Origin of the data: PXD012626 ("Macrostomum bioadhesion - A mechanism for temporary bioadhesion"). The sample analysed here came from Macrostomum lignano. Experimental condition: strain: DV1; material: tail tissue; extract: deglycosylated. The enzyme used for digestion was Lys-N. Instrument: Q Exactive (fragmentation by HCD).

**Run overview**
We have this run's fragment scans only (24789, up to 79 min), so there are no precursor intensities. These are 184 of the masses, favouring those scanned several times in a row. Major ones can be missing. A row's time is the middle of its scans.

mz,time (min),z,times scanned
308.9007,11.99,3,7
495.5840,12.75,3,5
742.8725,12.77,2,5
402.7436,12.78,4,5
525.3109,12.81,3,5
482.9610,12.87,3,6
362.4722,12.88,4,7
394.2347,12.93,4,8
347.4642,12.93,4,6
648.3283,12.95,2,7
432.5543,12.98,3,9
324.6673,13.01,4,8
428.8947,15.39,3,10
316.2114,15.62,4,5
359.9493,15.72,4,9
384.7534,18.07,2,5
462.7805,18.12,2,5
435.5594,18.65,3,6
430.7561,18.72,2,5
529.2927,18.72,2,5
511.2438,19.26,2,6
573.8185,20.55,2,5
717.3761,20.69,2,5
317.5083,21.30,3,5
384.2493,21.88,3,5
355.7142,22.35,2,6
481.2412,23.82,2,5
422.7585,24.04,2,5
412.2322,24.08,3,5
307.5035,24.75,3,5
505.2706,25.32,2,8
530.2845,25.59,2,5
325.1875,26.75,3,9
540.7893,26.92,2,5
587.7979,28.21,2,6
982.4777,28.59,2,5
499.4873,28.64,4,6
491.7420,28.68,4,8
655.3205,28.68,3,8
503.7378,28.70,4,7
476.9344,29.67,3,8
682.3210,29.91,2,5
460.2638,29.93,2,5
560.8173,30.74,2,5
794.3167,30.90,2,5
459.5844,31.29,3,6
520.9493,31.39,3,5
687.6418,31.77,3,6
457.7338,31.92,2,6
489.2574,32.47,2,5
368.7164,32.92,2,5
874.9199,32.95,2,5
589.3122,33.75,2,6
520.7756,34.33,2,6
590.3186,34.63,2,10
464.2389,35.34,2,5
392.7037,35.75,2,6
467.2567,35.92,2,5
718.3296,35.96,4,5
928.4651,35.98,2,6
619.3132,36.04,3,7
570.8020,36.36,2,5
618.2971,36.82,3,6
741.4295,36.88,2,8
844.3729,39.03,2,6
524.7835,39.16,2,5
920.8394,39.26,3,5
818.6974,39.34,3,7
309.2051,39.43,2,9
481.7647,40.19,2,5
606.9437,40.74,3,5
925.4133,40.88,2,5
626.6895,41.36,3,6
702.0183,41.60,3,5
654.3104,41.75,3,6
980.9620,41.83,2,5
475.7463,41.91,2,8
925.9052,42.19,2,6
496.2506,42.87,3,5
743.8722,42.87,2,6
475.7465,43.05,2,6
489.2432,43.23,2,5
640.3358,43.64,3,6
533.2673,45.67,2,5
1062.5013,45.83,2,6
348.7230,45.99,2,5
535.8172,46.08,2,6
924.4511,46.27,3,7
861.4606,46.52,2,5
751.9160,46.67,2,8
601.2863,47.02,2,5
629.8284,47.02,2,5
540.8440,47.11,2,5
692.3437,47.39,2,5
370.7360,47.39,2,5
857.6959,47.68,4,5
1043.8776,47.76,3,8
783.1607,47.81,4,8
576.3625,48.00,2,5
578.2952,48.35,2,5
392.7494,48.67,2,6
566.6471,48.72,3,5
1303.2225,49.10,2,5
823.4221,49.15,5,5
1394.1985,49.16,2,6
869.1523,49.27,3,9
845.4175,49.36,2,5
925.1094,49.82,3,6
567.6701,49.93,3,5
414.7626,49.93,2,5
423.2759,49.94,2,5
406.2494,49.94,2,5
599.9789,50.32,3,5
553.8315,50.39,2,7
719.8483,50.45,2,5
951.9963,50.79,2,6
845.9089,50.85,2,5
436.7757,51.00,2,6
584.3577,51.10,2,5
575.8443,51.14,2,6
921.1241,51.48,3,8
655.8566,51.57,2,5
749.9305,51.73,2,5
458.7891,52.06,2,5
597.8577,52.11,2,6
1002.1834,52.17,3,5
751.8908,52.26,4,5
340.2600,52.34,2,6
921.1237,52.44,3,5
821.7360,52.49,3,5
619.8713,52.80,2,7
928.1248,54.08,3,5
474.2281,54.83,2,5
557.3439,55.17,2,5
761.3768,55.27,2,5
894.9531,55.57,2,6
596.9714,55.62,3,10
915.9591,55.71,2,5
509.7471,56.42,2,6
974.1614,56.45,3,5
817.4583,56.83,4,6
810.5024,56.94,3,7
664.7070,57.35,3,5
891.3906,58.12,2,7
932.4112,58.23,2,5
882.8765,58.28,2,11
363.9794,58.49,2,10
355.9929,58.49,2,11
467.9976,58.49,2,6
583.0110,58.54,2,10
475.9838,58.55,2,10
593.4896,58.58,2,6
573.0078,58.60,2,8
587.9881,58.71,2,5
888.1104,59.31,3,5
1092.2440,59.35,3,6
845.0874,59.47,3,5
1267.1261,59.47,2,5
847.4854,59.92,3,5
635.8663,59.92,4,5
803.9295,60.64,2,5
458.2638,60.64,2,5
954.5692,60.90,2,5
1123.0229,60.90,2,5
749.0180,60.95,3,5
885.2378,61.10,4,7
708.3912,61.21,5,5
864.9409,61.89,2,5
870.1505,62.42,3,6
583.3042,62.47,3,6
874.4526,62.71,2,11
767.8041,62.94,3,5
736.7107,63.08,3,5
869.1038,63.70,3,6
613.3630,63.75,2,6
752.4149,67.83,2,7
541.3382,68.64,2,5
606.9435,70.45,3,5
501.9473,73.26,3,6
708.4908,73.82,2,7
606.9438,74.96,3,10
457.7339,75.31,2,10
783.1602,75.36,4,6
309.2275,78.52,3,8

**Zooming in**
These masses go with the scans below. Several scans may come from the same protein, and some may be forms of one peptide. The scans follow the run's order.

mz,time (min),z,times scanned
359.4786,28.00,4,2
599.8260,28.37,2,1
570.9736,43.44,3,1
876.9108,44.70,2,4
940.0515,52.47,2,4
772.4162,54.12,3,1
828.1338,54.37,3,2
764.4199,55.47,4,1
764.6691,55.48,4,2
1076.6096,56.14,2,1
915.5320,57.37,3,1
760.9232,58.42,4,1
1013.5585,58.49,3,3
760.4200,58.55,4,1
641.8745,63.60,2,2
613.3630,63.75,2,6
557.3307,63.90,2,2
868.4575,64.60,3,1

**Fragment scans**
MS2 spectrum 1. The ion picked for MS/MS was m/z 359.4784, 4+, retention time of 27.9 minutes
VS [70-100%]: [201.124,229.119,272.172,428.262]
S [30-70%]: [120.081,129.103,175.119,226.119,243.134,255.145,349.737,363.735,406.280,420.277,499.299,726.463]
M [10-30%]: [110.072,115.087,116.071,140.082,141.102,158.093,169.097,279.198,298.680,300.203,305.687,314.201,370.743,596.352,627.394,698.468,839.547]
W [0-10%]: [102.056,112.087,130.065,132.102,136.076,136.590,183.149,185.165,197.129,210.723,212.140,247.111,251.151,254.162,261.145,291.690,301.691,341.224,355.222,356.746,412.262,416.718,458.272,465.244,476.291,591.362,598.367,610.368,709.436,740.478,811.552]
Peaks accounted for: 175.12 [y1+]; 272.17 [y2+]; 136.59 [y2++]; 428.26 [y4+]; 499.30 [y5+]; 596.35 [y6+]; 298.68 [y6++]; 709.44 [y7+]; 355.22 [y7++]; 627.39 [b6+]; 314.20 [b6++]; 726.46 [b7+]; 363.74 [b7++]; 839.55 [b8+]; 420.28 [b8++]; 158.09 [y1-NH3+]; 254.16 [y2-H2O+]; 169.10 [b2-NH3+]; 255.15 [b3-H2O+]; 610.37 [b6-NH3+]; 305.69 [b6-NH3++]; 698.47 [a7+]; 811.55 [a8+]; 197.13 [int VP]; 226.12 [int PAG]; 112.09 [immonium R-NH3]
Proposed peptide: KGSRVVVIPAGVPR (prob. 0.99)

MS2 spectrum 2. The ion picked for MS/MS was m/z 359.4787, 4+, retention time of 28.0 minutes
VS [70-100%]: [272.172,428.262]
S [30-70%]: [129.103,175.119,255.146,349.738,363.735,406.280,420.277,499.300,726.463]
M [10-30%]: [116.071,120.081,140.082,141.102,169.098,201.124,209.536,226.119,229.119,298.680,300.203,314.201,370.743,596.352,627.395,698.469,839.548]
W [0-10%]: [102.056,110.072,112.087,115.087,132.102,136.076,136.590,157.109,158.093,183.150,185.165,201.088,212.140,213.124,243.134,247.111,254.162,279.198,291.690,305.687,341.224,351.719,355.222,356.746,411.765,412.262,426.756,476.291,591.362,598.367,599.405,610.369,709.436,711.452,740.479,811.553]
Same precursor as scan 1 and at about the same time. The peaks in common include scan 1's y2+, y2++, y4+, y5+, y6+, y6++, y7+ and y7++.
Peaks accounted for: 175.12 [y1+]; 272.17 [y2+]; 136.59 [y2++]; 428.26 [y4+]; 499.30 [y5+]; 596.35 [y6+]; 298.68 [y6++]; 709.44 [y7+]; 355.22 [y7++]; 627.40 [b6+]; 314.20 [b6++]; 726.46 [b7+]; 363.74 [b7++]; 839.55 [b8+]; 420.28 [b8++]; 157.11 [y1-H2O+]; 158.09 [y1-NH3+]; 254.16 [y2-H2O+]; 169.10 [b2-NH3+]; 255.15 [b3-H2O+]; 610.37 [b6-NH3+]; 305.69 [b6-NH3++]; 411.77 [b8-NH3++]; 698.47 [a7+]; 811.55 [a8+]; 226.12 [int PAG]; 112.09 [immonium R-NH3]
Proposed peptide: KGSRVVVIPAGVPR (prob. 0.99)

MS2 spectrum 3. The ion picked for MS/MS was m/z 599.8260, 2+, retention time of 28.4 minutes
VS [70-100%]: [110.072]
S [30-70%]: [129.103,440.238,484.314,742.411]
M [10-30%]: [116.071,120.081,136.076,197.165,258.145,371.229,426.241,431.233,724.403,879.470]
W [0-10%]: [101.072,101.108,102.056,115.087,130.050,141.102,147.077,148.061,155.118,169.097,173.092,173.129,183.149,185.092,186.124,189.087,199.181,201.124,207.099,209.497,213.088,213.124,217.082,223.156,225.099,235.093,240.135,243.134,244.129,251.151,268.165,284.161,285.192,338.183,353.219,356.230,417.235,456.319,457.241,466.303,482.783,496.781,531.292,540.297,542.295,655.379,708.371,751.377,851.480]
Peaks accounted for: 207.10 [y2+]; 457.24 [y4+]; 186.12 [b2+]; 285.19 [b3+]; 356.23 [b4+]; 542.30 [b6+]; 655.38 [b7+]; 742.41 [b8+]; 879.47 [b9+]; 440.24 [b9++]; 496.78 [b10++]; 540.30 [b11++]; 102.06 [y1-H2O+]; 189.09 [y2-H2O+]; 169.10 [b2-NH3+]; 268.17 [b3-NH3+]; 724.40 [b8-H2O+]; 431.23 [b9-H2O++]; 531.29 [b11-H2O++]; 101.11 [a1+]; 851.48 [a9+]; 173.13 [int LS-CO]; 201.12 [int LS]; 223.16 [int HI-CO]; 225.10 [int SH]; 251.15 [int HI]; 338.18 [int LSH]; 110.07 [immonium H]
Proposed peptide: KGVAADLSHIST (prob. 0.99)

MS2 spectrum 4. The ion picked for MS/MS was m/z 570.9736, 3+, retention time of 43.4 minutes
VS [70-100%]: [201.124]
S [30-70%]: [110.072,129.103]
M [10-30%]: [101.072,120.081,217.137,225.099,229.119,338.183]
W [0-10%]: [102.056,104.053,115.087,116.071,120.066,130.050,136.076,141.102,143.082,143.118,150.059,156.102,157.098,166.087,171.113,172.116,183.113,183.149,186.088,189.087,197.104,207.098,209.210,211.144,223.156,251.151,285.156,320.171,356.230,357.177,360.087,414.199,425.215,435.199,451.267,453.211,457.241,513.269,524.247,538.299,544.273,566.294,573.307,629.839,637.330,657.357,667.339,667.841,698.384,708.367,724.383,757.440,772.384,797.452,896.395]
Against scan 3, the neutral mass is about 512.26 Da heavier. Shared peaks include scan 3's y2+ and y4+. Shifted by that mass: that scan's b2+ to 698.38 (b7+ here), b3+ to 797.45 (b8+ here).
Peaks accounted for: 120.07 [y1+]; 207.10 [y2+]; 457.24 [y4+]; 544.27 [y5+]; 657.36 [y6+]; 772.38 [y7+]; 229.12 [b2+]; 357.18 [b3+]; 414.20 [b4+]; 513.27 [b5+]; 698.38 [b7+]; 797.45 [b8+]; 102.06 [y1-H2O+]; 189.09 [y2-H2O+]; 201.12 [a2+]; 115.09 [int AA-CO]; 129.10 [int GV-CO]; 143.08 [int AA]; 143.12 [int VA-CO]; 157.10 [int GV]; 171.11 [int VA]; 186.09 [int QG]; 197.10 [int SH-CO]; 223.16 [int HI-CO]; 225.10 [int SH]; 251.15 [int HI]; 285.16 [int QGV]; 320.17 [int LSH-H2O]; 338.18 [int LSH]; 356.23 [int KGVA]; 425.22 [int SHIS]; 451.27 [int LSHI]; 453.21 [int DLSH]; 101.07 [immonium Q]; 110.07 [immonium H]
Proposed peptide: DIQGVKGVAADLSHIST (prob. 0.99)

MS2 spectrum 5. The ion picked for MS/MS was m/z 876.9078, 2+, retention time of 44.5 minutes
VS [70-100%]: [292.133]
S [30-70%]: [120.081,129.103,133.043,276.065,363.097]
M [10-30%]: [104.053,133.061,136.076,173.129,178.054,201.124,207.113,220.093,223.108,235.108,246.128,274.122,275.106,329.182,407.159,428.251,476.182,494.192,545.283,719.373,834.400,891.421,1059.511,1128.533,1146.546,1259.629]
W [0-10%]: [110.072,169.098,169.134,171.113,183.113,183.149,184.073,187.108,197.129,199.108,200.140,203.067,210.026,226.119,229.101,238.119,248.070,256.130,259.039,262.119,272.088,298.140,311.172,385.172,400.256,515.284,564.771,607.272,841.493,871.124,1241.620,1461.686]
Peaks accounted for: 292.13 [y2+]; 407.16 [y3+]; 494.19 [y4+]; 607.27 [y5+]; 200.14 [b2+]; 329.18 [b3+]; 428.25 [b4+]; 515.28 [b5+]; 719.37 [b7+]; 834.40 [b8+]; 891.42 [b9+]; 1059.51 [b11+]; 1146.55 [b12+]; 1259.63 [b13+]; 1461.69 [b15+]; 274.12 [y2-H2O+]; 476.18 [y4-H2O+]; 183.11 [b2-NH3+]; 311.17 [b3-H2O+]; 1128.53 [b12-H2O+]; 564.77 [b12-H2O++]; 1241.62 [b13-H2O+]; 400.26 [a4+]; 169.10 [int PA]; 173.13 [int SL-CO]; 187.11 [int VS]; 201.12 [int SL]; 203.07 [int SD]; 226.12 [int GPA]; 238.12 [int PAS-H2O]; 248.07 [int DC(cam)-CO]; 256.13 [int PAS]; 276.07 [int DC(cam)]; 363.10 [int SDC(cam)]; 120.08 [immonium F]; 133.04 [immonium C(cam)]
Proposed peptide: KAEVSGFDGPASLSDC(cam)L (prob. 0.99)

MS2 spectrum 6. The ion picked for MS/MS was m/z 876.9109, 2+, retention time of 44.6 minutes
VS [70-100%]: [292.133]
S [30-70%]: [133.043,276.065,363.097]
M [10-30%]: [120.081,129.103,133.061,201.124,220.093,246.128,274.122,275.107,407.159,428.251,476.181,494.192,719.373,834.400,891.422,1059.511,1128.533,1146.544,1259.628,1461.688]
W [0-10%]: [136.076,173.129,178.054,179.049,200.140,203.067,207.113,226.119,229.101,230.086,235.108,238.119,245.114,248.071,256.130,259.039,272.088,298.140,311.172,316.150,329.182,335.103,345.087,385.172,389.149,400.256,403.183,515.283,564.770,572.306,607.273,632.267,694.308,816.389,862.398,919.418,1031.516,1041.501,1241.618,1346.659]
The same precursor as scan 5 and at about the same time. Shared peaks include that scan's b11+, b12+, b13+, b15+, y2+, y3+, y4+ and y5+.
Peaks accounted for: 292.13 [y2+]; 407.16 [y3+]; 494.19 [y4+]; 607.27 [y5+]; 694.31 [y6+]; 862.40 [y8+]; 919.42 [y9+]; 200.14 [b2+]; 329.18 [b3+]; 428.25 [b4+]; 515.28 [b5+]; 572.31 [b6+]; 719.37 [b7+]; 834.40 [b8+]; 891.42 [b9+]; 1059.51 [b11+]; 1146.54 [b12+]; 1259.63 [b13+]; 1346.66 [b14+]; 1461.69 [b15+]; 274.12 [y2-H2O+]; 389.15 [y3-H2O+]; 476.18 [y4-H2O+]; 311.17 [b3-H2O+]; 816.39 [b8-H2O+]; 1041.50 [b11-H2O+]; 1128.53 [b12-H2O+]; 564.77 [b12-H2O++]; 1241.62 [b13-H2O+]; 400.26 [a4+]; 1031.52 [a11+]; 173.13 [int SL-CO]; 201.12 [int SL]; 203.07 [int SD]; 226.12 [int GPA]; 238.12 [int PAS-H2O]; 248.07 [int DC(cam)-CO]; 256.13 [int PAS]; 276.07 [int DC(cam)]; 298.14 [int EVS-H2O]; 316.15 [int EVS]; 345.09 [int SDC(cam)-H2O]; 363.10 [int SDC(cam)]; 403.18 [int SLSD]; 120.08 [immonium F]; 133.04 [immonium C(cam)]
Proposed peptide: KAEVSGFDGPASLSDC(cam)L (prob. 0.99)

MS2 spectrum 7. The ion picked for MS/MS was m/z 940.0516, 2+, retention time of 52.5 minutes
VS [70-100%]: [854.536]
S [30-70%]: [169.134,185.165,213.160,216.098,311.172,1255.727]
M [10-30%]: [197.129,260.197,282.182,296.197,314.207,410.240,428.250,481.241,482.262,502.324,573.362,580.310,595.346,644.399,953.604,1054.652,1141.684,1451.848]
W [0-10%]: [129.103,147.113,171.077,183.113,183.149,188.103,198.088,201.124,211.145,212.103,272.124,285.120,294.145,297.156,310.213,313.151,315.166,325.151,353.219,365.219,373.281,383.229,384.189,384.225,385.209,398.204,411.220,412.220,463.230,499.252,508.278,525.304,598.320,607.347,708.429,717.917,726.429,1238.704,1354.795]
Peaks accounted for: 147.11 [y1+]; 260.20 [y2+]; 373.28 [y3+]; 502.32 [y4+]; 573.36 [y5+]; 644.40 [y6+]; 854.54 [y8+]; 953.60 [y9+]; 1054.65 [y10+]; 1141.68 [y11+]; 1255.73 [y12+]; 1354.80 [y13+]; 1451.85 [y14+]; 726.43 [y14++]; 213.16 [b2+]; 314.21 [b3+]; 428.25 [b4+]; 525.30 [b5+]; 129.10 [y1-H2O+]; 1238.70 [y12-NH3+]; 717.92 [y14-NH3++]; 296.20 [b3-H2O+]; 410.24 [b4-H2O+]; 411.22 [b4-NH3+]; 508.28 [b5-NH3+]; 607.35 [b6-NH3+]; 185.17 [a2+]; 169.13 [int PV-CO]; 183.11 [int VT-H2O]; 183.15 [int PI-CO]; 188.10 [int TN-CO]; 197.13 [int PV]; 198.09 [int TN-H2O]; 201.12 [int VT]; 211.15 [int PI]; 212.10 [int NP]; 216.10 [int TN]; 272.12 [int AAE]; 282.18 [int PIA]; 297.16 [int VTN-H2O]; 310.21 [int VPI]; 311.17 [int NPV]; 313.15 [int TNP]; 315.17 [int VTN]; 353.22 [int PIAA]; 385.21 [int STVP]; 398.20 [int PVNS]; 412.22 [int VTNP]; 482.26 [int PIAAE]; 499.25 [int PVNST]; 595.35 [int PIAAEI]; 598.32 [int PVNSTV]
Proposed peptide: IVTNPVNSTVPIAAEILK (prob. 0.99)

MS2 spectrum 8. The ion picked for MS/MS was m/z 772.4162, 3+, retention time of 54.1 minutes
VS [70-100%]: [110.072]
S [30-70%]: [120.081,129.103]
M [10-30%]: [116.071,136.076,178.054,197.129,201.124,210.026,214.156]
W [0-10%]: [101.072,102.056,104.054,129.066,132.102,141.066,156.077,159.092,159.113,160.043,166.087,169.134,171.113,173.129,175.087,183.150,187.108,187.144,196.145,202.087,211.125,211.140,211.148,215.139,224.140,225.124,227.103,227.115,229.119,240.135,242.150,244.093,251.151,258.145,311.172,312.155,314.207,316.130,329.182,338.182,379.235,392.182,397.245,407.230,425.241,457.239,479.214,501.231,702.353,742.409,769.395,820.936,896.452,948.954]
Peaks accounted for: 457.24 [y4+]; 242.15 [b2+]; 329.18 [b3+]; 102.06 [y1-H2O+]; 896.45 [y9-H2O+]; 224.14 [b2-H2O+]; 225.12 [b2-NH3+]; 311.17 [b3-H2O+]; 312.16 [b3-NH3+]; 425.24 [b4-NH3+]; 702.35 [b6-H2O+]; 820.94 [b16-H2O++]; 101.07 [a1+]; 214.16 [a2+]; 314.21 [int LSL]; 338.18 [int LSH]; 392.18 [int LYD]; 479.21 [int SLYD]; 110.07 [immonium H]; 136.08 [immonium Y]
Proposed peptide: QLSLYDIQGVKGVAADLSHIST (prob. 0.60); another sequence or form (prob. 0.40)

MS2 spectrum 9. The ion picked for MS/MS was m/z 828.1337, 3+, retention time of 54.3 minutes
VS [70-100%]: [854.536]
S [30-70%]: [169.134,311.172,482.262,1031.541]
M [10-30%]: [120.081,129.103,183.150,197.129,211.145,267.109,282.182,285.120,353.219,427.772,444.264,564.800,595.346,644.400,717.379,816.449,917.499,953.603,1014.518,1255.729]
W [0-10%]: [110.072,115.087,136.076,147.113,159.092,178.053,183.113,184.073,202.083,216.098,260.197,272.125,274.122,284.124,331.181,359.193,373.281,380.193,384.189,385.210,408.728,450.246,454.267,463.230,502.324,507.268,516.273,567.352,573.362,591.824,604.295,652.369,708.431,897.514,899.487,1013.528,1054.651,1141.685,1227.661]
Relative to scan 7, this peptide measures about 603.29 Da heavier. The peaks in common include that scan's y4+, y5+, y6+, y8+, y9+, y10+, y11+ and y12+. Shifted by that mass: that scan's b2+ to 816.45 (b7+ here), b3+ to 917.50 (b8+ here), b4+ to 1031.54 (b9+ here).
Peaks accounted for: 147.11 [y1+]; 260.20 [y2+]; 373.28 [y3+]; 502.32 [y4+]; 573.36 [y5+]; 644.40 [y6+]; 854.54 [y8+]; 427.77 [y8++]; 953.60 [y9+]; 1054.65 [y10+]; 1141.69 [y11+]; 1255.73 [y12+]; 331.18 [b3+]; 444.26 [b4+]; 604.30 [b5+]; 717.38 [b6+]; 359.19 [b6++]; 816.45 [b7+]; 408.73 [b7++]; 917.50 [b8+]; 1031.54 [b9+]; 516.27 [b9++]; 564.80 [b10++]; 1227.66 [b11+]; 129.10 [y1-H2O+]; 183.11 [b2-NH3+]; 899.49 [b8-H2O+]; 450.25 [b8-H2O++]; 1013.53 [b9-H2O+]; 1014.52 [b9-NH3+]; 507.27 [b9-H2O++]; 169.13 [int PV-CO]; 183.15 [int PI-CO]; 184.07 [int NS-H2O]; 197.13 [int PV]; 202.08 [int NS]; 211.15 [int PI]; 216.10 [int TN]; 272.13 [int AAE]; 274.12 [int IC(cam)]; 282.18 [int PIA]; 311.17 [int NPV]; 353.22 [int PIAA]; 385.21 [int STVP]; 482.26 [int PIAAE]; 595.35 [int PIAAEI]
Proposed peptide: KAMIC(cam)IVTNPVNSTVPIAAEILK (prob. 0.99)

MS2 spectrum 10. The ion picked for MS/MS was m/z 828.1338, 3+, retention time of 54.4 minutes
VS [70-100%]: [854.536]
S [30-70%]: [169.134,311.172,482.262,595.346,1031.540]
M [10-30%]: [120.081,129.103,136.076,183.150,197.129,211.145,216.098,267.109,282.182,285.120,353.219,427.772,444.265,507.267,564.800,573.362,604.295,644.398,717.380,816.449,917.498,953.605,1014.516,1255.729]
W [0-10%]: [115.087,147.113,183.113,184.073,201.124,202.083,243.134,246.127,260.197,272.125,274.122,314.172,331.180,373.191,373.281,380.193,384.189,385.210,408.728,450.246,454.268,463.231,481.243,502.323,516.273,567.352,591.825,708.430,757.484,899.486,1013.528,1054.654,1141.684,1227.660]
Same precursor as scan 9 and at about the same time. Shared peaks include that scan's y5+, y6+, y8+, y8++, y9+, y10+, y11+ and y12+.
Peaks accounted for: 147.11 [y1+]; 260.20 [y2+]; 373.28 [y3+]; 502.32 [y4+]; 573.36 [y5+]; 644.40 [y6+]; 757.48 [y7+]; 854.54 [y8+]; 427.77 [y8++]; 953.61 [y9+]; 1054.65 [y10+]; 1141.68 [y11+]; 1255.73 [y12+]; 331.18 [b3+]; 444.27 [b4+]; 604.30 [b5+]; 717.38 [b6+]; 816.45 [b7+]; 408.73 [b7++]; 917.50 [b8+]; 1031.54 [b9+]; 516.27 [b9++]; 564.80 [b10++]; 1227.66 [b11+]; 129.10 [y1-H2O+]; 183.11 [b2-NH3+]; 899.49 [b8-H2O+]; 450.25 [b8-H2O++]; 1013.53 [b9-H2O+]; 1014.52 [b9-NH3+]; 507.27 [b9-H2O++]; 169.13 [int PV-CO]; 183.15 [int PI-CO]; 184.07 [int NS-H2O]; 197.13 [int PV]; 201.12 [int VT]; 202.08 [int NS]; 211.15 [int PI]; 216.10 [int TN]; 243.13 [int EI]; 246.13 [int IC(cam)-CO]; 272.13 [int AAE]; 274.12 [int IC(cam)]; 282.18 [int PIA]; 311.17 [int NPV]; 314.17 [int AEI]; 353.22 [int PIAA]; 373.19 [int C(cam)IV]; 385.21 [int STVP]; 482.26 [int PIAAE]; 595.35 [int PIAAEI]
Proposed peptide: KAMIC(cam)IVTNPVNSTVPIAAEILK (prob. 0.99)

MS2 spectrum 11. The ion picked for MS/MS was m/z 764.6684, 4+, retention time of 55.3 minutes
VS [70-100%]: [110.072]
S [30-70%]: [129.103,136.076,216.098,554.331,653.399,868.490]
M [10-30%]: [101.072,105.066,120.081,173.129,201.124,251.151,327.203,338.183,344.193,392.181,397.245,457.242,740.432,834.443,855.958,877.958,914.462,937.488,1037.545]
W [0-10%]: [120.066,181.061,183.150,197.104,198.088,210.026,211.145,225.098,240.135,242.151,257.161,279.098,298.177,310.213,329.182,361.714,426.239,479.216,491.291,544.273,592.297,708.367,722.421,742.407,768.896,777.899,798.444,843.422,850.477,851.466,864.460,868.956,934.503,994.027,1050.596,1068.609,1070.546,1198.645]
Peaks accounted for: 120.07 [y1+]; 457.24 [y4+]; 544.27 [y5+]; 329.18 [y6++]; 843.42 [y8+]; 914.46 [y9+]; 1070.55 [y11+]; 1198.65 [y12+]; 798.44 [y16++]; 855.96 [y17++]; 937.49 [y18++]; 994.03 [y19++]; 1037.55 [y20++]; 834.44 [y24+++]; 257.16 [b2+]; 344.19 [b3+]; 554.33 [b5+]; 653.40 [b6+]; 327.20 [b6++]; 740.43 [b7+]; 868.49 [b8+]; 491.29 [b9++]; 1068.61 [b10+]; 240.14 [b2-NH3+]; 722.42 [b7-H2O+]; 361.71 [b7-H2O++]; 850.48 [b8-H2O+]; 851.47 [b8-NH3+]; 426.24 [b8-NH3++]; 1050.60 [b10-H2O+]; 173.13 [int LS-CO]; 183.15 [int PL-CO]; 197.10 [int SH-CO]; 198.09 [int QS-H2O]; 201.12 [int LS]; 211.15 [int PL]; 216.10 [int QS]; 225.10 [int SH]; 242.15 [int QL]; 251.15 [int HI]; 279.10 [int YD]; 298.18 [int SPL]; 310.21 [int PLV]; 338.18 [int LSH]; 392.18 [int LYD]; 397.25 [int SPLV]; 479.22 [int SLYD]; 101.07 [immonium Q]; 110.07 [immonium H]; 136.08 [immonium Y]
Proposed peptide: KQSPLVSQLSLYDIQGVKGVAADLSHIST as its M+1 isotope (prob. 0.99)

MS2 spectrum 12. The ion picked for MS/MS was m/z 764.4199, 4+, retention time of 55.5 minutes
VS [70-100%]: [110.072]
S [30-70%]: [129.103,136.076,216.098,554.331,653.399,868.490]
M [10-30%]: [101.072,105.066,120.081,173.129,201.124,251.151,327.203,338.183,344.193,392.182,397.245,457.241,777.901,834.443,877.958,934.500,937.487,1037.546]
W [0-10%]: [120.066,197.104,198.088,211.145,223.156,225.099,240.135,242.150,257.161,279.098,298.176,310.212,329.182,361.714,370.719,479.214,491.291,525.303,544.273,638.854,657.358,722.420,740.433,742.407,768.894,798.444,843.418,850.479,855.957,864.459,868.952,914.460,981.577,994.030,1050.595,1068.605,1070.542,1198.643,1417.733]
Against scan 4, the neutral mass is about 1343.75 Da heavier. Recurring here: scan 4's y1+, y4+, y5+ and y6+.
Peaks accounted for: 120.07 [y1+]; 457.24 [y4+]; 544.27 [y5+]; 657.36 [y6+]; 329.18 [y6++]; 843.42 [y8+]; 914.46 [y9+]; 1070.54 [y11+]; 1198.64 [y12+]; 798.44 [y16++]; 855.96 [y17++]; 937.49 [y18++]; 994.03 [y19++]; 1037.55 [y20++]; 834.44 [y24+++]; 257.16 [b2+]; 344.19 [b3+]; 554.33 [b5+]; 653.40 [b6+]; 327.20 [b6++]; 740.43 [b7+]; 370.72 [b7++]; 868.49 [b8+]; 981.58 [b9+]; 491.29 [b9++]; 1068.61 [b10+]; 240.14 [b2-NH3+]; 722.42 [b7-H2O+]; 361.71 [b7-H2O++]; 850.48 [b8-H2O+]; 1050.60 [b10-H2O+]; 173.13 [int LS-CO]; 197.10 [int SH-CO]; 198.09 [int QS-H2O]; 201.12 [int LS]; 211.15 [int PL]; 216.10 [int QS]; 223.16 [int HI-CO]; 225.10 [int SH]; 242.15 [int QL]; 251.15 [int HI]; 279.10 [int YD]; 298.18 [int SPL]; 310.21 [int PLV]; 338.18 [int LSH]; 392.18 [int LYD]; 397.25 [int SPLV]; 479.21 [int SLYD]; 525.30 [int PLVSQ]; 101.07 [immonium Q]; 110.07 [immonium H]; 136.08 [immonium Y]
Proposed peptide: KQSPLVSQLSLYDIQGVKGVAADLSHIST (prob. 0.99)

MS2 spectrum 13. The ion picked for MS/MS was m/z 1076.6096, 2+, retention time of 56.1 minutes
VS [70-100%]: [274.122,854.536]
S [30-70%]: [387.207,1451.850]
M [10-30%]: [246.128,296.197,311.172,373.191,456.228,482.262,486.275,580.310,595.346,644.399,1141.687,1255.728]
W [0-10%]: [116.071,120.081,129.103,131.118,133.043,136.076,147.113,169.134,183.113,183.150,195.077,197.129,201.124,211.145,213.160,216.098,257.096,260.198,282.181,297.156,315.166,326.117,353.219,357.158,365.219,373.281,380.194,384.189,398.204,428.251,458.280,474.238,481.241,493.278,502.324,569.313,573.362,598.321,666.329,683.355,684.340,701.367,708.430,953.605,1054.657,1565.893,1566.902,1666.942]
Against scan 7, this peptide measures about 273.12 Da heavier. Recurring here: scan 7's y5+, y6+, y8+, y9+, y10+, y11+, y12+ and y14+. Moved by the same mass: scan 7's b2+ to 486.28 (b4+ here), b4+ to 701.37 (b6+ here).
Peaks accounted for: 147.11 [y1+]; 260.20 [y2+]; 373.28 [y3+]; 502.32 [y4+]; 573.36 [y5+]; 644.40 [y6+]; 854.54 [y8+]; 953.61 [y9+]; 1054.66 [y10+]; 1141.69 [y11+]; 1255.73 [y12+]; 1451.85 [y14+]; 1565.89 [y15+]; 1666.94 [y16+]; 274.12 [b2+]; 387.21 [b3+]; 486.28 [b4+]; 701.37 [b6+]; 129.10 [y1-H2O+]; 569.31 [b5-H2O+]; 683.36 [b6-H2O+]; 684.34 [b6-NH3+]; 246.13 [a2+]; 458.28 [a4+]; 169.13 [int PV-CO]; 183.11 [int VT-H2O]; 183.15 [int PI-CO]; 197.13 [int PV]; 201.12 [int VT]; 211.15 [int PI]; 213.16 [int IV]; 216.10 [int TN]; 282.18 [int PIA]; 297.16 [int VTN-H2O]; 311.17 [int NPV]; 315.17 [int VTN]; 353.22 [int PIAA]; 373.19 [int C(cam)IV]; 398.20 [int PVNS]; 428.25 [int IVTN]; 474.24 [int C(cam)IVT]; 482.26 [int PIAAE]; 595.35 [int PIAAEI]; 598.32 [int PVNSTV]; 133.04 [immonium C(cam)]; 1566.90 [y15+ 13C]
Proposed peptide: IC(cam)IVTNPVNSTVPIAAEILK (prob. 0.99)

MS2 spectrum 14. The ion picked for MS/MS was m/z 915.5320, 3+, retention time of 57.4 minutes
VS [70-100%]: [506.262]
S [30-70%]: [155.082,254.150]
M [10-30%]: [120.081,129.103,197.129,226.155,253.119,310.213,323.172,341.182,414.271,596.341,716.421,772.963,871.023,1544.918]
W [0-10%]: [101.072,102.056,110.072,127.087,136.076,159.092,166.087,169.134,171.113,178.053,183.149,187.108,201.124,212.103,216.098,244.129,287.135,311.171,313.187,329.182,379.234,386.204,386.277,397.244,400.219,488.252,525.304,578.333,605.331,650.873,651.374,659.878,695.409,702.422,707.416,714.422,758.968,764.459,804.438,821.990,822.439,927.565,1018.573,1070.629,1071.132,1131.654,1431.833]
Peaks accounted for: 166.09 [y1+]; 253.12 [y2+]; 506.26 [y5+]; 605.33 [y6+]; 414.27 [b4+]; 659.88 [b14++]; 1431.83 [b15+]; 716.42 [b15++]; 1544.92 [b16+]; 772.96 [b16++]; 871.02 [b18++]; 927.57 [b19++]; 1070.63 [b22++]; 488.25 [y5-H2O+]; 397.24 [b4-NH3+]; 650.87 [b14-H2O++]; 707.42 [b15-H2O++]; 386.28 [a4+]; 127.09 [int PG-CO]; 155.08 [int PG]; 169.13 [int VP-CO]; 171.11 [int IG]; 187.11 [int VS]; 197.13 [int VP]; 201.12 [int VT]; 216.10 [int SQ]; 244.13 [int SGV]; 254.15 [int VPG]; 287.14 [int SQA]; 310.21 [int PVI]; 311.17 [int ISQ-H2O]; 329.18 [int ISQ]; 341.18 [int PGVS]; 386.20 [int SQAV]; 400.22 [int ISQA]; 525.30 [int PVISQ]; 596.34 [int PVISQA]; 101.07 [immonium Q]; 110.07 [immonium H]; 120.08 [immonium F]; 651.37 [b14-H2O++ 13C]; 1071.13 [b22++ 13C]
Proposed peptide: KVSVPVIGGHSGVTIIPVISQAVPGVSF (prob. 0.90)

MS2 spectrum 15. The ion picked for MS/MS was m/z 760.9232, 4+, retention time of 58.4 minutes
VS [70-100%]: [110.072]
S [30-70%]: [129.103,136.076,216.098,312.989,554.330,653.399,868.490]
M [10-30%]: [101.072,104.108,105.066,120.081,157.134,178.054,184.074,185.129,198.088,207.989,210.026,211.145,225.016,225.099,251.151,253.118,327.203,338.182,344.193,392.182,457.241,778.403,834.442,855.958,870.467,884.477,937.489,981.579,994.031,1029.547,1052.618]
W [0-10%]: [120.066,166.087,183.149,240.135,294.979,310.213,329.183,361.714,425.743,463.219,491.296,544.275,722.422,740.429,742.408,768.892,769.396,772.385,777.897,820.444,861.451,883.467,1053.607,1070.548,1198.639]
Peaks accounted for: 120.07 [y1+]; 457.24 [y4+]; 544.28 [y5+]; 329.18 [y6++]; 772.39 [y7+]; 1070.55 [y11+]; 1198.64 [y12+]; 855.96 [y17++]; 937.49 [y18++]; 994.03 [y19++]; 1029.55 [y20++]; 344.19 [b3+]; 554.33 [b5+]; 653.40 [b6+]; 327.20 [b6++]; 740.43 [b7+]; 868.49 [b8+]; 981.58 [b9+]; 491.30 [b9++]; 1052.62 [b10+]; 240.14 [b2-NH3+]; 722.42 [b7-H2O+]; 361.71 [b7-H2O++]; 425.74 [b8-H2O++]; 157.13 [int LA-CO]; 183.15 [int PL-CO]; 185.13 [int LA]; 198.09 [int QS-H2O]; 211.15 [int PL]; 216.10 [int QS]; 225.10 [int SH]; 251.15 [int HI]; 310.21 [int PLV]; 338.18 [int LSH]; 392.18 [int LYD]; 463.22 [int ALYD]; 101.07 [immonium Q]; 110.07 [immonium H]; 136.08 [immonium Y]
Proposed peptide: KQSPLVSQLALYDIQGVKGVAADLSHIST as its M+2 isotope (prob. 0.99)

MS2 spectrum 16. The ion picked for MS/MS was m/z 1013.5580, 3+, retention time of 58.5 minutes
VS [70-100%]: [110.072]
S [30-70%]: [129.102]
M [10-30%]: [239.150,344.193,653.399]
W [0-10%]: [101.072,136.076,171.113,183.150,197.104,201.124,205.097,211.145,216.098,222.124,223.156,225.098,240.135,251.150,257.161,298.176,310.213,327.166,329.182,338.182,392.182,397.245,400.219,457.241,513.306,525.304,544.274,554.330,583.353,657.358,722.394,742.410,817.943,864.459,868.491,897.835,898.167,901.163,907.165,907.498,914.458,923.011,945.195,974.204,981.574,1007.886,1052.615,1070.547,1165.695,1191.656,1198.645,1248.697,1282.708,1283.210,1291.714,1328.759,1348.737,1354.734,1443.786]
Relative to scan 4, the neutral mass is about 1327.75 Da heavier. The peaks in common include that scan's y4+, y5+ and y6+.
Peaks accounted for: 457.24 [y4+]; 544.27 [y5+]; 657.36 [y6+]; 329.18 [y6++]; 914.46 [y9+]; 1070.55 [y11+]; 1198.65 [y12+]; 1354.73 [y14+]; 257.16 [b2+]; 344.19 [b3+]; 554.33 [b5+]; 653.40 [b6+]; 868.49 [b8+]; 981.57 [b9+]; 1052.62 [b10+]; 1165.70 [b11+]; 583.35 [b11++]; 1328.76 [b12+]; 1443.79 [b13+]; 722.39 [b13++]; 1191.66 [b23++]; 1291.71 [b25++]; 239.15 [b2-H2O+]; 240.14 [b2-NH3+]; 327.17 [b3-NH3+]; 1282.71 [b25-H2O++]; 1283.21 [b25-NH3++]; 1007.89 [parent-NH3+++]; 171.11 [int VA]; 183.15 [int PL-CO]; 197.10 [int SH-CO]; 201.12 [int LS]; 211.15 [int PL]; 216.10 [int QS]; 223.16 [int HI-CO]; 225.10 [int SH]; 251.15 [int HI]; 298.18 [int SPL]; 310.21 [int PLV]; 338.18 [int LSH]; 392.18 [int LYD]; 397.25 [int SPLV]; 400.22 [int SQLA]; 525.30 [int PLVSQ]; 101.07 [immonium Q]; 110.07 [immonium H]; 136.08 [immonium Y]
Proposed peptide: KQSPLVSQLALYDIQGVKGVAADLSHIST (prob. 0.99)

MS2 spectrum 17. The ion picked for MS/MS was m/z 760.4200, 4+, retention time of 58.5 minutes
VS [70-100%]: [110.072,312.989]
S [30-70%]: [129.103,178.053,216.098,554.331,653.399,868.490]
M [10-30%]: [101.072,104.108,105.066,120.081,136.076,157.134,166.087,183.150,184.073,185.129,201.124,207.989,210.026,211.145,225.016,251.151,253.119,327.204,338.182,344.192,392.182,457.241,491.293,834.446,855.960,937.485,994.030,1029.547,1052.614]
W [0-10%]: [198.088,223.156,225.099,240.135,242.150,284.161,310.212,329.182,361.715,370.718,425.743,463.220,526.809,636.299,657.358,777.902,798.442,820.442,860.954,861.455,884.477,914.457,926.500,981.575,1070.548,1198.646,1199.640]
Same neutral mass as scan 16, at another charge and at about the same time. Shared peaks include that scan's b9+, b10+, y4+, y6+, y6++, y9+, y11+ and y12+.
Peaks accounted for: 457.24 [y4+]; 657.36 [y6+]; 329.18 [y6++]; 914.46 [y9+]; 1070.55 [y11+]; 1198.65 [y12+]; 798.44 [y16++]; 855.96 [y17++]; 937.49 [y18++]; 994.03 [y19++]; 1029.55 [y20++]; 344.19 [b3+]; 554.33 [b5+]; 653.40 [b6+]; 327.20 [b6++]; 370.72 [b7++]; 868.49 [b8+]; 981.58 [b9+]; 491.29 [b9++]; 1052.61 [b10+]; 526.81 [b10++]; 240.14 [b2-NH3+]; 361.72 [b7-H2O++]; 425.74 [b8-H2O++]; 157.13 [int LA-CO]; 183.15 [int PL-CO]; 185.13 [int LA]; 198.09 [int QS-H2O]; 201.12 [int LS]; 211.15 [int PL]; 216.10 [int QS]; 223.16 [int HI-CO]; 225.10 [int SH]; 242.15 [int QL]; 251.15 [int HI]; 310.21 [int PLV]; 338.18 [int LSH]; 392.18 [int LYD]; 463.22 [int ALYD]; 101.07 [immonium Q]; 110.07 [immonium H]; 136.08 [immonium Y]; 1199.64 [y12+ 13C]
Proposed peptide: KQSPLVSQLALYDIQGVKGVAADLSHIST (prob. 0.99)

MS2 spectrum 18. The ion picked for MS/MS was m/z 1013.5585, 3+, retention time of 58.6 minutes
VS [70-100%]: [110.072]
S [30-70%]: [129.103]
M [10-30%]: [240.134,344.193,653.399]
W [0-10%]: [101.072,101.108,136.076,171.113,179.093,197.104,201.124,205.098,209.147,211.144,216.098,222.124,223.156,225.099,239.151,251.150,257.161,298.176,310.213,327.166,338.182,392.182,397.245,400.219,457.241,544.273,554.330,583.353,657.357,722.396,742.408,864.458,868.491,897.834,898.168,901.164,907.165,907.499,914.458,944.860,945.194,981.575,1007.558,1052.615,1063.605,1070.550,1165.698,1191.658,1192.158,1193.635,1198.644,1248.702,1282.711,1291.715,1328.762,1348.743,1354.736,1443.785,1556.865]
The same precursor as scan 16 and at about the same time. Shared peaks include scan 16's b25++, y4+, y5+, y6+, y9+, y11+, y12+ and y14+.
Peaks accounted for: 457.24 [y4+]; 544.27 [y5+]; 657.36 [y6+]; 914.46 [y9+]; 1070.55 [y11+]; 1198.64 [y12+]; 1354.74 [y14+]; 1193.64 [y23++]; 257.16 [b2+]; 344.19 [b3+]; 554.33 [b5+]; 653.40 [b6+]; 868.49 [b8+]; 981.58 [b9+]; 1052.62 [b10+]; 1165.70 [b11+]; 583.35 [b11++]; 1328.76 [b12+]; 1443.79 [b13+]; 722.40 [b13++]; 1556.87 [b14+]; 1191.66 [b23++]; 1291.72 [b25++]; 239.15 [b2-H2O+]; 240.13 [b2-NH3+]; 327.17 [b3-NH3+]; 1282.71 [b25-H2O++]; 101.11 [a1+]; 1007.56 [parent-H2O+++]; 171.11 [int VA]; 197.10 [int SH-CO]; 201.12 [int LS]; 211.14 [int PL]; 216.10 [int QS]; 223.16 [int HI-CO]; 225.10 [int SH]; 251.15 [int HI]; 298.18 [int SPL]; 310.21 [int PLV]; 338.18 [int LSH]; 392.18 [int LYD]; 397.25 [int SPLV]; 400.22 [int SQLA]; 101.07 [immonium Q]; 110.07 [immonium H]; 136.08 [immonium Y]; 1192.16 [b23++ 13C]
Proposed peptide: KQSPLVSQLALYDIQGVKGVAADLSHIST (prob. 0.99)

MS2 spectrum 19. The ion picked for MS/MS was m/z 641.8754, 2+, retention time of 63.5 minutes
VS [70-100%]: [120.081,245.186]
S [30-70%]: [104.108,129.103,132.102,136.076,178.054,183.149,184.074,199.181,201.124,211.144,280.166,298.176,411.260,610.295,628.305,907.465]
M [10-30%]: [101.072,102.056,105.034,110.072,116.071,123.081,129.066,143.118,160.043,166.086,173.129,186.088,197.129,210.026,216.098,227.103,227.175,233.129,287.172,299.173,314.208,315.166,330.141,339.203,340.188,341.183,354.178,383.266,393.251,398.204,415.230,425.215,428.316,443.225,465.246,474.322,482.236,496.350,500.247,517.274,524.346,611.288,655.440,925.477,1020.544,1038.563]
Peaks accounted for: 132.10 [y1+]; 245.19 [y2+]; 655.44 [y6+]; 129.07 [b2+]; 216.10 [b3+]; 330.14 [b5+]; 443.23 [b6+]; 500.25 [b7+]; 628.31 [b8+]; 925.48 [b11+]; 1038.56 [b12+]; 227.18 [y2-H2O+]; 425.22 [b6-H2O+]; 482.24 [b7-H2O+]; 610.30 [b8-H2O+]; 907.47 [b11-H2O+]; 1020.54 [b12-H2O+]; 101.07 [a2+]; 415.23 [a6+]; 280.17 [int PLS-H2O]; 298.18 [int PLS]; 299.17 [int IGQ]; 314.21 [int LSL]; 315.17 [int SGGI]; 339.20 [int QPL]; 411.26 [int PLSL]; 524.35 [int PLSLL]
Proposed peptide: GASGGIGQPLSLLL (prob. 0.99)

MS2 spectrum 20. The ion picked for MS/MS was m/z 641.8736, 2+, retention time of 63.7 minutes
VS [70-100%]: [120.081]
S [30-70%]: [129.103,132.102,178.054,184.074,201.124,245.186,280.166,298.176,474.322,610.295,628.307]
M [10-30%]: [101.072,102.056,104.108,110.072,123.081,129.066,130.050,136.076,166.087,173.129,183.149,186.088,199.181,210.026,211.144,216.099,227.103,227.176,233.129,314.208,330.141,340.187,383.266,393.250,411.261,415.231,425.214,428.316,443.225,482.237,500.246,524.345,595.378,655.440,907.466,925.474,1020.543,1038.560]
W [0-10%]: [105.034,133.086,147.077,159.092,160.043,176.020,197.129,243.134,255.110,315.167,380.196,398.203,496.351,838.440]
Same precursor as scan 19 and at about the same time. Recurring here: scan 19's b6+, b7+, b8+, b11+, b12+, y1+, y2+ and y6+.
Peaks accounted for: 132.10 [y1+]; 245.19 [y2+]; 655.44 [y6+]; 129.07 [b2+]; 216.10 [b3+]; 330.14 [b5+]; 443.23 [b6+]; 500.25 [b7+]; 628.31 [b8+]; 838.44 [b10+]; 925.47 [b11+]; 1038.56 [b12+]; 227.18 [y2-H2O+]; 255.11 [b4-H2O+]; 425.21 [b6-H2O+]; 482.24 [b7-H2O+]; 610.30 [b8-H2O+]; 907.47 [b11-H2O+]; 1020.54 [b12-H2O+]; 101.07 [a2+]; 415.23 [a6+]; 280.17 [int PLS-H2O]; 298.18 [int PLS]; 314.21 [int LSL]; 315.17 [int SGGI]; 411.26 [int PLSL]; 524.35 [int PLSLL]
Proposed peptide: GASGGIGQPLSLLL (prob. 0.99)

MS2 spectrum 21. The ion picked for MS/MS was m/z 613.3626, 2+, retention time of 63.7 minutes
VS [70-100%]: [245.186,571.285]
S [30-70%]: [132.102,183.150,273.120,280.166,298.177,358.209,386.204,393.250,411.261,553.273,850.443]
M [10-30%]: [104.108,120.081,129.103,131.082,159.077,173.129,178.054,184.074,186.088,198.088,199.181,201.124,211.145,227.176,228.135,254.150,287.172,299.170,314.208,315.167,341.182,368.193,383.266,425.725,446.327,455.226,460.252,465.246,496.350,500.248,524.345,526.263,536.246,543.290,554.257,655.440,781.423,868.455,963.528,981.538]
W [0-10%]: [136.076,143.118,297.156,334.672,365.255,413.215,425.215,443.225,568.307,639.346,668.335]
Against scan 20, this peptide measures about 57.02 Da lighter. Recurring here: scan 20's y1+, y2+ and y6+. Moved by the same mass: that scan's b3+ to 159.08 (b2+ here), b5+ to 273.12 (b4+ here), b6+ to 386.20 (b5+ here), b7+ to 443.23 (b6+ here), b8+ to 571.29 (b7+ here).
Peaks accounted for: 132.10 [y1+]; 245.19 [y2+]; 655.44 [y6+]; 159.08 [b2+]; 273.12 [b4+]; 386.20 [b5+]; 443.23 [b6+]; 571.29 [b7+]; 668.34 [b8+]; 781.42 [b9+]; 868.46 [b10+]; 981.54 [b11+]; 227.18 [y2-H2O+]; 198.09 [b3-H2O+]; 368.19 [b5-H2O+]; 425.22 [b6-H2O+]; 553.27 [b7-H2O+]; 554.26 [b7-NH3+]; 850.44 [b10-H2O+]; 963.53 [b11-H2O+]; 131.08 [a2+]; 358.21 [a5+]; 543.29 [a7+]; 173.13 [int LS-CO]; 183.15 [int PL-CO]; 186.09 [int GQ]; 201.12 [int LS]; 211.15 [int PL]; 228.14 [int GGI]; 280.17 [int PLS-H2O]; 298.18 [int PLS]; 299.17 [int IGQ]; 314.21 [int LSL]; 315.17 [int SGGI]; 411.26 [int PLSL]; 524.35 [int PLSLL]
Proposed peptide: ASGGIGQPLSLLL (prob. 0.99)

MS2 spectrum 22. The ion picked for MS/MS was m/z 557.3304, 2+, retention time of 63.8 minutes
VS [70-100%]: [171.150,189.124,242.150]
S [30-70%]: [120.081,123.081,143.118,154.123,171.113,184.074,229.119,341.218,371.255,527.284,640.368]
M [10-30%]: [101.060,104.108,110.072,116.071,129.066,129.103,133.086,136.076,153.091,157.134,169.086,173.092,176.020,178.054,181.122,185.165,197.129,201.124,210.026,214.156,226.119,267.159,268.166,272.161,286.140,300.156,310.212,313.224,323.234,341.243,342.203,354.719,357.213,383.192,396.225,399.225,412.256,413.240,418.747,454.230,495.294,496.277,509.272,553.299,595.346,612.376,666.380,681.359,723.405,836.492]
Peaks accounted for: 189.12 [y2+]; 129.07 [b2+]; 242.15 [b3+]; 341.22 [b4+]; 412.26 [b5+]; 527.28 [b6+]; 640.37 [b7+]; 171.11 [y2-H2O+]; 509.27 [b6-H2O+]; 836.49 [b9-H2O+]; 214.16 [a3+]; 313.22 [a4+]; 612.38 [a7+]; 272.16 [int TAV]; 286.14 [int VAD]; 300.16 [int ADL]; 342.20 [int DLI]; 399.23 [int IVAD]; 413.24 [int ADLI]
Proposed peptide: AGIVADLITAVA (prob. 0.99)

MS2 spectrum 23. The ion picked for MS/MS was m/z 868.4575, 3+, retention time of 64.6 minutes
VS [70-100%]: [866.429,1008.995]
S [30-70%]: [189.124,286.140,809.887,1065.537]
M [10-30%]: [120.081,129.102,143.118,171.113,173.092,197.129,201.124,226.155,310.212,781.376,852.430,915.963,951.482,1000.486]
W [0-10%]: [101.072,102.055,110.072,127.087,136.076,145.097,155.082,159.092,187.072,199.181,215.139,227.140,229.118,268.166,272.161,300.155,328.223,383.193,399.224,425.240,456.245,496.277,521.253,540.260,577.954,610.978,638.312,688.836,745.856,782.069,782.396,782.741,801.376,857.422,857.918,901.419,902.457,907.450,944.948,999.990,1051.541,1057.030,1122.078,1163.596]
Peaks accounted for: 189.12 [y2+]; 226.16 [b2+]; 901.42 [b8+]; 638.31 [b11++]; 688.84 [b12++]; 745.86 [b13++]; 781.38 [b14++]; 809.89 [b15++]; 866.43 [b16++]; 915.96 [b17++]; 951.48 [b18++]; 1009.00 [b19++]; 1065.54 [b20++]; 1122.08 [b21++]; 171.11 [y2-H2O+]; 801.38 [b15-NH3++]; 857.42 [b16-H2O++]; 857.92 [b16-NH3++]; 907.45 [b17-NH3++]; 999.99 [b19-H2O++]; 1000.49 [b19-NH3++]; 1057.03 [b20-NH3++]; 1163.60 [b22-H2O++]; 127.09 [int PG-CO]; 145.10 [int TA-CO]; 155.08 [int PG]; 173.09 [int TA]; 187.07 [int AD]; 197.13 [int IT-H2O]; 201.12 [int DL-CO]; 215.14 [int IT]; 229.12 [int DL]; 272.16 [int TAV]; 286.14 [int VAD]; 300.16 [int ADL]; 310.21 [int LIT-H2O]; 328.22 [int LIT]; 399.22 [int IVAD]; 120.08 [immonium F]
Proposed peptide: KPGMTRDDLFNTNAGIVADLITAVA (prob. 0.99)

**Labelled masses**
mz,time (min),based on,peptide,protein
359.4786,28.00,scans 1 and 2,KGSRVVVIPAGVPR,Malate dehydrogenase (A0A267H613)
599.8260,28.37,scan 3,KGVAADLSHIST,Malate dehydrogenase (A0A267H613)
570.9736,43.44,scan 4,DIQGVKGVAADLSHIST,Malate dehydrogenase (A0A267H613)
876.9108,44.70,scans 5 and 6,KAEVSGFDGPASLSDC(cam)L,Malate dehydrogenase (A0A267H613)
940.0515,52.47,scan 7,IVTNPVNSTVPIAAEILK,Malate dehydrogenase (A0A267H613)
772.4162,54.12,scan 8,QLSLYDIQGVKGVAADLSHIST (uncertain),"a variant or close relative of Malate dehydrogenase (A0A267H613), if the peptide is right"
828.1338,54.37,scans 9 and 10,KAMIC(cam)IVTNPVNSTVPIAAEILK,Malate dehydrogenase (A0A267H613)
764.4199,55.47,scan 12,KQSPLVSQLSLYDIQGVKGVAADLSHIST,a variant or close relative of Malate dehydrogenase (A0A267H613)
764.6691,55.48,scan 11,KQSPLVSQLSLYDIQGVKGVAADLSHIST as its M+1 isotope,a variant or close relative of Malate dehydrogenase (A0A267H613)
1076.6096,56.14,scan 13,IC(cam)IVTNPVNSTVPIAAEILK,Malate dehydrogenase (A0A267H613)
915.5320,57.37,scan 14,KVSVPVIGGHSGVTIIPVISQAVPGVSF,a variant or close relative of Malate dehydrogenase (A0A267H613)
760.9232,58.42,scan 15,KQSPLVSQLALYDIQGVKGVAADLSHIST as its M+2 isotope,Malate dehydrogenase (A0A267H613)
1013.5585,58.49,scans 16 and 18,KQSPLVSQLALYDIQGVKGVAADLSHIST,Malate dehydrogenase (A0A267H613)
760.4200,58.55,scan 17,KQSPLVSQLALYDIQGVKGVAADLSHIST,Malate dehydrogenase (A0A267H613)
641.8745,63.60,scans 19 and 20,GASGGIGQPLSLLL,Malate dehydrogenase (A0A267H613)
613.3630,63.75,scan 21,ASGGIGQPLSLLL,Malate dehydrogenase (A0A267H613)
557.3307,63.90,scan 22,AGIVADLITAVA,Malate dehydrogenase (A0A267H613)
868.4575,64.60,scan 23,KPGMTRDDLFNTNAGIVADLITAVA,Malate dehydrogenase (A0A267H613)

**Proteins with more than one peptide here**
- Scans 1, 2, 3, 4, 5, 6, 7, 9, 10, 11, 12, 13, 14, 15, 16, 17, 18, 19, 20, 21, 22 and 23: 14 peptides of Malate dehydrogenase (BOX15_Mlig032304g3, A0A267H613) or of its close relatives. Scan 8 may belong here too.